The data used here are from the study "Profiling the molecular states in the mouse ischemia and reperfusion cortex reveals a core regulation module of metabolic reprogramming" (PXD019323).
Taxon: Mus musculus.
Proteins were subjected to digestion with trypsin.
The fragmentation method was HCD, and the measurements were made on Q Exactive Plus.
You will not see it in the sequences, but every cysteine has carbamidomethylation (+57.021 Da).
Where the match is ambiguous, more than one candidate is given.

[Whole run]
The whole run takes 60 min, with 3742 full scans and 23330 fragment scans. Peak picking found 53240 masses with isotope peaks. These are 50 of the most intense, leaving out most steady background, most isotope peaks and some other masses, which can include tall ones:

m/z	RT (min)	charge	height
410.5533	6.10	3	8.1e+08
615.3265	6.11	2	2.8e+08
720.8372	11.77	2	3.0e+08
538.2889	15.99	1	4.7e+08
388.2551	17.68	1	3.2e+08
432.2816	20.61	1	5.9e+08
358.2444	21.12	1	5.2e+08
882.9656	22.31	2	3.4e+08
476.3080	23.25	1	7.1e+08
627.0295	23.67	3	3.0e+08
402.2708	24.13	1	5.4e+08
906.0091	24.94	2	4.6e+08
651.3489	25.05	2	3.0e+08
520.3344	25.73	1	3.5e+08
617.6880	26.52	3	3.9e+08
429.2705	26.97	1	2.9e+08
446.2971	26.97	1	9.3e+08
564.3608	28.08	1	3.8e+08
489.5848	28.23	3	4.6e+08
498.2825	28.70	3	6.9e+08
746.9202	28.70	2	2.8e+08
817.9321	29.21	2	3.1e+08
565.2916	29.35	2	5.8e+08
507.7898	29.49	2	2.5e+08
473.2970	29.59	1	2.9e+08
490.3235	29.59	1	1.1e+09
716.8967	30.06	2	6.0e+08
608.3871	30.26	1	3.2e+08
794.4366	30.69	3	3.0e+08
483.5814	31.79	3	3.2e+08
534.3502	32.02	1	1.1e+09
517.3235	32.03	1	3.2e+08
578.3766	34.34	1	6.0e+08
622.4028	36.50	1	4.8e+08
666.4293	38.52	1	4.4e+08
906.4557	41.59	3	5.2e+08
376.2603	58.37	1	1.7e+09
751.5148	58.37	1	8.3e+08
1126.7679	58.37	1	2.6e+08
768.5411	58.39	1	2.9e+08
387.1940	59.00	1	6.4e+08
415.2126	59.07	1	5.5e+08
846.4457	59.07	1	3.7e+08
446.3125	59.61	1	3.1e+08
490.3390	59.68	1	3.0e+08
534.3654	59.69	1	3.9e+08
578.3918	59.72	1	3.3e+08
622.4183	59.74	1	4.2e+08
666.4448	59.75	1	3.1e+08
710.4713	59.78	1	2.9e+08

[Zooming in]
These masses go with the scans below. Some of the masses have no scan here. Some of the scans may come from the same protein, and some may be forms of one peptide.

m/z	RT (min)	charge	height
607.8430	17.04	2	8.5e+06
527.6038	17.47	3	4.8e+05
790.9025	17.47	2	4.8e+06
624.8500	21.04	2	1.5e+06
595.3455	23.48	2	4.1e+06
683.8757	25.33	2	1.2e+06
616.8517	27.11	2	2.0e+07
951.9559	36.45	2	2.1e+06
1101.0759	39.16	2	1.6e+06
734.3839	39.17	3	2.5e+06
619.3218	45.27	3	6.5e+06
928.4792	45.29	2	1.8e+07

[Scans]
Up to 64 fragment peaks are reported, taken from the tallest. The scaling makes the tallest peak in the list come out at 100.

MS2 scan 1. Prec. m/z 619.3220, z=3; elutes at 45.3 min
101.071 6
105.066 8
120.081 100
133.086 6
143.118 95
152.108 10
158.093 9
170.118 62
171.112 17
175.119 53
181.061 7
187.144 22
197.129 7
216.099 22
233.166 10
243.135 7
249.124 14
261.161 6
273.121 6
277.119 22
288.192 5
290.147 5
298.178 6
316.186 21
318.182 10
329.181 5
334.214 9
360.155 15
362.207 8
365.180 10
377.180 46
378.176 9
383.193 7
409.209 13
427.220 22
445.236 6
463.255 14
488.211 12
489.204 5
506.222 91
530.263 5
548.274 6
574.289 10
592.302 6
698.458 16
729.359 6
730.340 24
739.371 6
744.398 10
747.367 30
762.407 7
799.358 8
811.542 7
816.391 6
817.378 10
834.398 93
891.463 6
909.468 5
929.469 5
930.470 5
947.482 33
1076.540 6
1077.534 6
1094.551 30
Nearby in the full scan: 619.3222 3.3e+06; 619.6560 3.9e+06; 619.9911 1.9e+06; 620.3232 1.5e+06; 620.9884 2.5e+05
Identified fragments: imm Q = 101.071, imm F = 120.081, a2 = 143.118, y1-NH3 = 158.093, b2 = 171.112, y1 = 175.119, internal SQ = 216.099, internal IF-CO = 233.166, internal IE = 243.135, internal FE-CO = 249.124, internal IF = 261.161, y2-NH3 = 273.121, internal FE = 277.119, internal TK(+86.04)-CO = 288.192, y2 = 290.147, internal TK(+86.04)-H2O = 298.178, internal TK(+86.04) = 316.186, b3 = 318.182, internal LSQ = 329.181, internal K(+86.04)F-CO = 334.214, y3-NH3 = 360.155, internal K(+86.04)F = 362.207, y6-H2O++ = 365.180, y3 = 377.180, internal TK(+86.04)F = 463.255, y4-H2O = 488.211, y4 = 506.222, b5-H2O = 530.263, b5 = 548.274, internal FETK(+86.04) = 592.302, y6-H2O = 729.359, y6-NH3 = 730.340, b6-H2O = 744.398, y6 = 747.367, b6 = 762.407, y7-H2O = 816.391, y7-NH3 = 817.378, y7 = 834.398, b7-H2O = 891.463, b7 = 909.468, y8-H2O = 929.469, y8-H2O iso1 = 930.470, y8 = 947.482, y9-H2O = 1076.540, y9-NH3 = 1077.534, y9 = 1094.551
Match: GIFETK(+86.04)FLSQIESDR
Est. probability: 90%
Source protein: Hexokinase-1 (Hk1, P17710) (or a close relative)

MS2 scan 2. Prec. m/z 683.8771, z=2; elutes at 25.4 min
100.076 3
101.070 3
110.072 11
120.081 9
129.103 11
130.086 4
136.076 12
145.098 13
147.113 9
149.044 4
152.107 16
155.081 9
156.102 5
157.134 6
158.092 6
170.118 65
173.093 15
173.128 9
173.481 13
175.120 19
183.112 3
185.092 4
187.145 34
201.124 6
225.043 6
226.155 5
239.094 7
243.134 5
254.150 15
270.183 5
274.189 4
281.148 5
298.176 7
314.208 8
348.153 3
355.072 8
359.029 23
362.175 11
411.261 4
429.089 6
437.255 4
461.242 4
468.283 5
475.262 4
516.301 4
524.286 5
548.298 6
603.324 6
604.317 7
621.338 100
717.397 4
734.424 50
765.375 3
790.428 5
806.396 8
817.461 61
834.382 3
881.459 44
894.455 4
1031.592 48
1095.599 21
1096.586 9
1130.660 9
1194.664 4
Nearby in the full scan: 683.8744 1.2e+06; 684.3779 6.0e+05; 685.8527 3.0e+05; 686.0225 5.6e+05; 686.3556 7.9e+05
Identified fragments: imm Y = 136.076, a2 = 145.098, b2-H2O = 155.081, y1-NH3 = 158.092, b2 = 173.093, internal TV-CO = 173.128, y1 = 175.120, internal PS = 185.092, internal TV = 201.124, b3-H2O = 254.150, y2 = 274.189, internal LPS = 298.176, internal VK(+86.04) = 314.208, internal K(+86.04)M(+15.99) = 362.175, y3 = 437.255, internal LPSY = 461.242, b4-H2O = 468.283, internal K(+86.04)M(+15.99)L = 475.262, y8-CH4SO++ = 516.301, y4 = 524.286, y8++ = 548.298, y5-H2O = 603.324, y5-NH3 = 604.317, y5 = 621.338, y6-NH3 = 717.397, y6 = 734.424, y7-CH4SO = 817.461, y7 = 881.459, y8-CH4SO = 1031.592, y8 = 1095.599, y9-CH4SO = 1130.660, y9 = 1194.664
Match: ATVK(+86.04)M(+15.99)LPSYVR
Est. probability: 90%
Source protein: Hexokinase-1 (Hk1, P17710)

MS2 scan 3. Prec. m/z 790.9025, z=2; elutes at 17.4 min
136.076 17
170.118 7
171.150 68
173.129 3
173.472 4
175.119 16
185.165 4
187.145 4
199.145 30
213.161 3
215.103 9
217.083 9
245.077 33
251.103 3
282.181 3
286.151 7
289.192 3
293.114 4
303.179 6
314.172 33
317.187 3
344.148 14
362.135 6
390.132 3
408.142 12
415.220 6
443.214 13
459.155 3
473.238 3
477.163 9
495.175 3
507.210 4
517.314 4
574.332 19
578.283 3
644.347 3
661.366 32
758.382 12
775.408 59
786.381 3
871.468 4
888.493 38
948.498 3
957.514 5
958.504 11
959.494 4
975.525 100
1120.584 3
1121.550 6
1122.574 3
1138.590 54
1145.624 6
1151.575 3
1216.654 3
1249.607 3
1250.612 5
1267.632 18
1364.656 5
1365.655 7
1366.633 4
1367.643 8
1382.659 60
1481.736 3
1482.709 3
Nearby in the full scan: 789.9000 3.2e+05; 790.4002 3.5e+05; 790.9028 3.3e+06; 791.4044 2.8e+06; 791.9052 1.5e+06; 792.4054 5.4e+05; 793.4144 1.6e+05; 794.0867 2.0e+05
Identified fragments: imm Y = 136.076, a2 = 171.150, y1 = 175.119, b2 = 199.145, internal VD = 215.103, internal DE-CO = 217.083, internal DE = 245.077, internal YS = 251.103, y2-NH3 = 286.151, internal EY = 293.114, y2 = 303.179, b3 = 314.172, internal VDE = 344.148, internal DEY-H2O = 390.132, internal DEY = 408.142, a4 = 415.220, b4 = 443.214, internal NSGK(+86.04) = 473.238, internal DEYS = 495.175, internal VDEY = 507.210, y3 = 517.314, y4 = 574.332, y5 = 661.366, y6-NH3 = 758.382, y6 = 775.408, y7-NH3 = 871.468, y7 = 888.493, y8-H2O = 957.514, y8-NH3 = 958.504, y8 = 975.525, y9-H2O = 1120.584, y9 = 1138.590, y10-NH3 = 1250.612, y10 = 1267.632, y11-H2O = 1364.656, y11-H2O iso1 = 1365.655, y11 = 1382.659, y12 = 1481.736
Match: VVDEYSLNSGK(+86.04)QR
Est. probability: 90%
Source protein: Hexokinase-1 (Hk1, P17710)

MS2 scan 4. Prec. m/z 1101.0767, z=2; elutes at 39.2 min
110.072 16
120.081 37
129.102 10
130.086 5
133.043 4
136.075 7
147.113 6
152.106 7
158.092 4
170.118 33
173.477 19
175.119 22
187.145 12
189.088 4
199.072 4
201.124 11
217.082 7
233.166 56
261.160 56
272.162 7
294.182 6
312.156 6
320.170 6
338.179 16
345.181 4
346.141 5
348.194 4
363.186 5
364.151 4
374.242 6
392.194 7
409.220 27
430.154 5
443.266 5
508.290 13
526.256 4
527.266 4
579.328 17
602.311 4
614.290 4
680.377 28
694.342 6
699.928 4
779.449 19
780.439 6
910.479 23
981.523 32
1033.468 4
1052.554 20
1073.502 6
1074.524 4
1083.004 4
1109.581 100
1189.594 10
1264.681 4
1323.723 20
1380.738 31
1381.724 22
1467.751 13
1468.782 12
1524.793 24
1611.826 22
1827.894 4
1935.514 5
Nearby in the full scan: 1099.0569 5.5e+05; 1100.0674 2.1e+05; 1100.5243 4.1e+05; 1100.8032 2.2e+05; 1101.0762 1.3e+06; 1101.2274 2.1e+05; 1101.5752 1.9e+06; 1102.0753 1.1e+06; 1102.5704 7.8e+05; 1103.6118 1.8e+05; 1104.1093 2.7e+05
Identified fragments: imm F = 120.081, imm Y = 136.075, y1-NH3 = 158.092, y1 = 175.119, internal SE-CO = 189.088, internal SE-H2O = 199.072, internal LS = 201.124, internal SE = 217.082, a2 = 233.166, b2 = 261.160, internal GK(+86.04) = 272.162, y2-H2O = 320.170, y2 = 338.179, b3 = 374.242, y3-NH3 = 392.194, y3 = 409.220, b4-H2O = 443.266, y4 = 508.290, y5 = 579.328, y6 = 680.377, y7 = 779.449, y8 = 910.479, y9 = 981.523, y10 = 1052.554, y11 = 1109.581, y12 = 1323.723, y13 = 1380.738, y14 = 1467.751, y15 = 1524.793, y16 = 1611.826, y18 = 1827.894
Match: FLLSESGSGK(+86.04)GAAMVTAVAYR
Est. probability: 90%
Source protein: Hexokinase-1 (Hk1, P17710)

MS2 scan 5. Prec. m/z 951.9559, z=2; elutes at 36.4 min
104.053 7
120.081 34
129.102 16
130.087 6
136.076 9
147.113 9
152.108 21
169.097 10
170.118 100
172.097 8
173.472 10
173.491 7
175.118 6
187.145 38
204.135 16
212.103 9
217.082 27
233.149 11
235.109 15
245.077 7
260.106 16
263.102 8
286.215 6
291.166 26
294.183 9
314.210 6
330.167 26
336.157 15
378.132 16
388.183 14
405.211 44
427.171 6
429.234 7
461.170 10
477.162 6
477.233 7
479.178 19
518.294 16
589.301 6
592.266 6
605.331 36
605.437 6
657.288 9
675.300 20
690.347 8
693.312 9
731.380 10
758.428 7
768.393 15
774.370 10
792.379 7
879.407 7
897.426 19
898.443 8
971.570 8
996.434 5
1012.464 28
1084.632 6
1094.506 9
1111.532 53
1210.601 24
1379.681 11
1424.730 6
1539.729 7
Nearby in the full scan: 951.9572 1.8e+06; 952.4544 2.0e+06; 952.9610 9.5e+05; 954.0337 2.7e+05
Identified fragments: imm F = 120.081, y1-H2O = 129.102, y1-NH3 = 130.087, imm Y = 136.076, y1 = 147.113, y2 = 204.135, b2 = 217.082, internal DF-CO = 235.109, internal DE = 245.077, internal DF = 263.102, internal K(+86.04)V-CO = 286.215, y3 = 291.166, internal K(+86.04)V = 314.210, internal DK(+86.04) = 330.167, a3 = 336.157, internal DFD = 378.132, y4-NH3 = 388.183, y4 = 405.211, internal DK(+86.04)V = 429.234, b4-H2O = 461.170, internal FDK(+86.04) = 477.233, b4 = 479.178, y5 = 518.294, internal DFDK(+86.04) = 592.266, y6 = 605.331, b5-H2O = 675.300, b5 = 693.312, y7 = 768.393, b6-H2O = 774.370, b6 = 792.379, y8 = 897.426, y9 = 1012.464, y10-NH3 = 1094.506, y10 = 1111.532, y11 = 1210.601, y12 = 1424.730
Match: TDFDK(+86.04)VVDEYSLNSGK
Est. probability: 90%
Source protein: Hexokinase-1 (Hk1, P17710)

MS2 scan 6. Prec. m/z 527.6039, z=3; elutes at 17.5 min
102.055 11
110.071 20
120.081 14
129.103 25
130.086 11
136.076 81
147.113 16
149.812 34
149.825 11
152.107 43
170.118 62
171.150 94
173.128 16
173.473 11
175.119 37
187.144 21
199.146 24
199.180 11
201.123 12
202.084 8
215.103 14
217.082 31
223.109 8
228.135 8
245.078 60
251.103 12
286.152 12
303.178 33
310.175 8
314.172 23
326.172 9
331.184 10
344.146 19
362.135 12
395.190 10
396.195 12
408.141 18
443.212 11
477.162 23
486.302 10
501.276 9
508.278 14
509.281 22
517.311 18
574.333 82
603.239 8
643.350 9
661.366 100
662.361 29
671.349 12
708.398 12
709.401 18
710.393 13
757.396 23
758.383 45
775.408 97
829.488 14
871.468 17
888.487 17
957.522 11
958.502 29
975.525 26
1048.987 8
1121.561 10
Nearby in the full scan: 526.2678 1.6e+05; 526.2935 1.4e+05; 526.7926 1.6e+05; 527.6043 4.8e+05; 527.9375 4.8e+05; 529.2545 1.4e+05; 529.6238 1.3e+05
The same neutral mass as scan 3, at another charge and at about the same time. The peaks in common include that scan's y1, y2, y3, y4, y5, y6, y7 and y8.
Identified fragments: imm E = 102.055, imm Y = 136.076, a2 = 171.150, internal SL-CO = 173.128, y1 = 175.119, b2 = 199.146, internal SL = 201.123, internal NS = 202.084, internal VD = 215.103, internal DE-CO = 217.082, internal YS-CO = 223.109, internal LN = 228.135, internal DE = 245.078, internal YS = 251.103, y2-NH3 = 286.152, y2 = 303.178, b3 = 314.172, y5++ = 331.184, internal VDE = 344.146, internal DEY = 408.141, b4 = 443.212, y3 = 517.311, y4 = 574.333, y5-H2O = 643.350, y5 = 661.366, y6-H2O = 757.396, y6-NH3 = 758.383, y6 = 775.408, y7-NH3 = 871.468, y7 = 888.487, y8-H2O = 957.522, y8-NH3 = 958.502, y8 = 975.525, y9-NH3 = 1121.561
Match: VVDEYSLNSGK(+86.04)QR
Est. probability: 90%
Source protein: Hexokinase-1 (Hk1, P17710)

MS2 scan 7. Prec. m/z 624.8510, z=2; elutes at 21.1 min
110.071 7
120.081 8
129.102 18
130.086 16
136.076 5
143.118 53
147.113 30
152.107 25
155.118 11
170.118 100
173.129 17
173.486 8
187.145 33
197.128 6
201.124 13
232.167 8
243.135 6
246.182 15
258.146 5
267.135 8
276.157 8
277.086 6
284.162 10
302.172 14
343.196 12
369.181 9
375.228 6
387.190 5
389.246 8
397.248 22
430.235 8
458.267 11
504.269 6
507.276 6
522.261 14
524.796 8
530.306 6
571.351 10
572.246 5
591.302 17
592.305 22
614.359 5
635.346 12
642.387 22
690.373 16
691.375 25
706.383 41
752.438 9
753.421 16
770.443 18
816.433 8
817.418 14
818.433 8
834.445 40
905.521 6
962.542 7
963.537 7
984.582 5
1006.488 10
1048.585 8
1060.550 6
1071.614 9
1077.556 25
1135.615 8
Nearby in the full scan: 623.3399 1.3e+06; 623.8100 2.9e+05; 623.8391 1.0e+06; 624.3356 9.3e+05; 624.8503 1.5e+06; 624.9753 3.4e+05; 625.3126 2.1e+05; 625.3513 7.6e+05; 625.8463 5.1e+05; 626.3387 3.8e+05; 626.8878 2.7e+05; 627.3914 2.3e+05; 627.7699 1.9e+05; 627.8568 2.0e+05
Identified fragments: y1-H2O = 129.102, y1-NH3 = 130.086, y1 = 147.113, a2 = 173.129, b2 = 201.124, y2 = 246.182, y3 = 375.228, b3-H2O = 397.248, internal SK(+86.04)Q = 430.235, y4-CH4SO = 458.267, y4 = 522.261, y8++ = 524.796, y5-CH4SO = 571.351, b5 = 614.359, y5 = 635.346, y6-CH4SO = 642.387, y6 = 706.383, y7-CH4SO = 770.443, y7-H2O = 816.433, y7-NH3 = 817.418, y7 = 834.445, y8-CH4SO = 984.582, y8 = 1048.585, y9-CH4SO = 1071.614, y9 = 1135.615
Match: LSK(+86.04)QALM(+15.99)EVK
Est. probability: 90%
Source protein: Hexokinase-1 (Hk1, P17710)

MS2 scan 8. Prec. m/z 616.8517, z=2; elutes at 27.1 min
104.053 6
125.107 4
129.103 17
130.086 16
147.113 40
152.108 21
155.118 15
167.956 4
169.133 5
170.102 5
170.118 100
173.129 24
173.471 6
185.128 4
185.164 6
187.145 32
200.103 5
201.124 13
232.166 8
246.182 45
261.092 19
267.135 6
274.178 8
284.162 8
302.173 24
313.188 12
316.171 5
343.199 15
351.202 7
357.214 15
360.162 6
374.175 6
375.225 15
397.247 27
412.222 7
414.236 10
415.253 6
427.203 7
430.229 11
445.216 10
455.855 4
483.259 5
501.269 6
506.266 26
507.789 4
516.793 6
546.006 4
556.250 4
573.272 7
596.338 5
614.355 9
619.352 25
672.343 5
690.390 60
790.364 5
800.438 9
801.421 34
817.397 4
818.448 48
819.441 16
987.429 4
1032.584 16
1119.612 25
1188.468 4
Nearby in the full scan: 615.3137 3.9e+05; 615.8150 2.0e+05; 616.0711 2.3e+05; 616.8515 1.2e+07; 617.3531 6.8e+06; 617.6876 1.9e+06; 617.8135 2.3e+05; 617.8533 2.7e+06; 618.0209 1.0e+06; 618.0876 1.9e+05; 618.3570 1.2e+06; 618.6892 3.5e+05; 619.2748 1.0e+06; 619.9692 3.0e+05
Relative to scan 7, the neutral mass is about 16.00 Da lighter. Shared peaks include scan 7's b2, b5, y1, y2 and y3. Moved by the same mass: scan 7's y4 to 506.266, y5 to 619.352, y6 to 690.390, y7 to 818.448, y8 to 1032.584.
Identified fragments: imm M = 104.053, y1-H2O = 129.103, y1-NH3 = 130.086, y1 = 147.113, a2 = 173.129, internal AL = 185.128, internal QA = 200.103, b2 = 201.124, y2 = 246.182, internal ME = 261.092, internal SK(+86.04)-CO = 274.178, internal SK(+86.04)-H2O = 284.162, internal SK(+86.04) = 302.173, internal QAL = 313.188, internal ALM = 316.171, internal K(+86.04)Q = 343.199, y3-H2O = 357.214, internal MEV = 360.162, internal LME = 374.175, y3 = 375.225, b3-H2O = 397.247, internal SK(+86.04)Q-H2O = 412.222, internal K(+86.04)QA = 414.236, b3 = 415.253, internal SK(+86.04)Q = 430.229, internal ALME = 445.216, internal SK(+86.04)QA = 501.269, y4 = 506.266, y8-H2O++ = 507.789, y8++ = 516.793, b5-H2O = 596.338, b5 = 614.355, y5 = 619.352, y6 = 690.390, y7-H2O = 800.438, y7-NH3 = 801.421, y7 = 818.448, y8 = 1032.584, y9 = 1119.612
Match: LSK(+86.04)QALMEVK
Est. probability: 90%
Source protein: Hexokinase-1 (Hk1, P17710)

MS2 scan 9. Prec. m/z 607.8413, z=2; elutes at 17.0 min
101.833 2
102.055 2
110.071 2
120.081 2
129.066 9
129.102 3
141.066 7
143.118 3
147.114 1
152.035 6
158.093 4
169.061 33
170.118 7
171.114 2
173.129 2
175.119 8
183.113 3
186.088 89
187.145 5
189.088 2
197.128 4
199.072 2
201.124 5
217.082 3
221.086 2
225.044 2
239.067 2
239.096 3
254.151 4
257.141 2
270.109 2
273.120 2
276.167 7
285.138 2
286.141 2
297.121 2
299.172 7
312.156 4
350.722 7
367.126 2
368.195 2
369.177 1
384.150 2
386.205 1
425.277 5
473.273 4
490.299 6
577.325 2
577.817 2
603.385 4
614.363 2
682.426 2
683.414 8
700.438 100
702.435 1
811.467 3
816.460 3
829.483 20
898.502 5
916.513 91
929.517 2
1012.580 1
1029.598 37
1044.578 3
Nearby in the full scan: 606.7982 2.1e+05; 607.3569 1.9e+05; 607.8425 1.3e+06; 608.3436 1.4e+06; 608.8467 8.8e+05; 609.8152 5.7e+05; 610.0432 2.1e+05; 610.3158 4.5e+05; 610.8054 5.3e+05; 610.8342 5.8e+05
Identified fragments: imm E = 102.055, a2 = 158.093, b2-NH3 = 169.061, internal IS-CO = 173.129, y1 = 175.119, internal IS-H2O = 183.113, b2 = 186.088, internal SE-CO = 189.088, internal SE-H2O = 199.072, internal IS = 201.124, internal SE = 217.082, y2 = 276.167, b3 = 299.172, y5++ = 350.722, b4-H2O = 368.195, b4-NH3 = 369.177, b4 = 386.205, internal PLK(+86.04) = 425.277, y3-NH3 = 473.273, y3 = 490.299, y4 = 603.385, y5-H2O = 682.426, y5-NH3 = 683.414, y5 = 700.438, y6-H2O = 811.467, y6 = 829.483, y7-H2O = 898.502, y7 = 916.513, y8-NH3 = 1012.580, y8 = 1029.598
Match: GQISEPLK(+86.04)TR
Est. probability: 90%
Source protein: Hexokinase-1 (Hk1, P17710)

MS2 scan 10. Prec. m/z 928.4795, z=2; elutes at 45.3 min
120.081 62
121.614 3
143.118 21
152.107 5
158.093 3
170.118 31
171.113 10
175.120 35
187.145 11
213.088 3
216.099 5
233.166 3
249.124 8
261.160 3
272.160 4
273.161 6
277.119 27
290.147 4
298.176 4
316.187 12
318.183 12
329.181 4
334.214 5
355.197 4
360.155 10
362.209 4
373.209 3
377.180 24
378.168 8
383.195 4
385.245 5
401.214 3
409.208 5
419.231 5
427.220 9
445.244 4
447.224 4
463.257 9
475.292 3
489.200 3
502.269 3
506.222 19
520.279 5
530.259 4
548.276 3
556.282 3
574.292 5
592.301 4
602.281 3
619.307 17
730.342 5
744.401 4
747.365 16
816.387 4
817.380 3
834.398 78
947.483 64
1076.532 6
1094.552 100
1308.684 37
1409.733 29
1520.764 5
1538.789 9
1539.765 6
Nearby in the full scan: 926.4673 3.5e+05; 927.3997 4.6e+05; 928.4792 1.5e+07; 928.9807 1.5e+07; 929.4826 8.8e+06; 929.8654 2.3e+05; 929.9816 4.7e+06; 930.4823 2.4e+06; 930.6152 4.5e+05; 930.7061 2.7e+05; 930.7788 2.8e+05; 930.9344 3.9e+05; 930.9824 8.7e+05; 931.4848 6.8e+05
The same neutral mass as scan 1, in a different charge state and at about the same time. The peaks in common include scan 1's y1, y2, y3, y4, y6, y7, y8 and y9.
Identified fragments: imm F = 120.081, a2 = 143.118, y1-NH3 = 158.093, b2 = 171.113, y1 = 175.120, internal SQ = 216.099, internal IF-CO = 233.166, internal FE-CO = 249.124, internal IF = 261.160, internal FE = 277.119, y2 = 290.147, internal TK(+86.04)-H2O = 298.176, internal TK(+86.04) = 316.187, b3 = 318.183, internal LSQ = 329.181, internal K(+86.04)F-CO = 334.214, y3-NH3 = 360.155, internal K(+86.04)F = 362.209, y3 = 377.180, internal FET = 378.168, a4 = 419.231, internal TK(+86.04)F-H2O = 445.244, b4 = 447.224, internal TK(+86.04)F = 463.257, internal K(+86.04)FL = 475.292, y4-NH3 = 489.200, y4 = 506.222, a5 = 520.279, b5-H2O = 530.259, b5 = 548.276, internal FETK(+86.04) = 592.301, y5-NH3 = 602.281, y5 = 619.307, y6-NH3 = 730.342, b6-H2O = 744.401, y6 = 747.365, y7-H2O = 816.387, y7 = 834.398, y8 = 947.483, y9-H2O = 1076.532, y9 = 1094.552, y10 = 1308.684, y11 = 1409.733, y12-H2O = 1520.764, y12 = 1538.789
Match: GIFETK(+86.04)FLSQIESDR
Est. probability: 90%
Source protein: Hexokinase-1 (Hk1, P17710) (or a close relative)

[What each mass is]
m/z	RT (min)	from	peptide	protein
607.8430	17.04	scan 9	GQISEPLK(+86.04)TR	Hk1
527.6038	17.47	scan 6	VVDEYSLNSGK(+86.04)QR	Hk1
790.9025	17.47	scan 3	VVDEYSLNSGK(+86.04)QR	Hk1
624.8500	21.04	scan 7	LSK(+86.04)QALM(+15.99)EVK	Hk1
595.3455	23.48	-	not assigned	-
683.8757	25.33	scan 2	ATVK(+86.04)M(+15.99)LPSYVR	Hk1
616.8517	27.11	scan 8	LSK(+86.04)QALMEVK	Hk1
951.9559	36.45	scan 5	TDFDK(+86.04)VVDEYSLNSGK	Hk1
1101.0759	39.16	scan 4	FLLSESGSGK(+86.04)GAAMVTAVAYR	Hk1
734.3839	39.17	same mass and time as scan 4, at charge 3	FLLSESGSGK(+86.04)GAAMVTAVAYR	Hk1
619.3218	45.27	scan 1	GIFETK(+86.04)FLSQIESDR	Hk1 (or a close relative)
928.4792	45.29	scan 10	GIFETK(+86.04)FLSQIESDR	Hk1 (or a close relative)

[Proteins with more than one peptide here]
- Scans 1, 2, 3, 4, 5, 6, 7, 8, 9 and 10: 7 peptides of Hexokinase-1 (Hk1, P17710). These scans cover residues 498-518, 535-544, 563-573, 779-796 and 826-850 of its 974 residues. 1 of the peptides could also come from a close relative.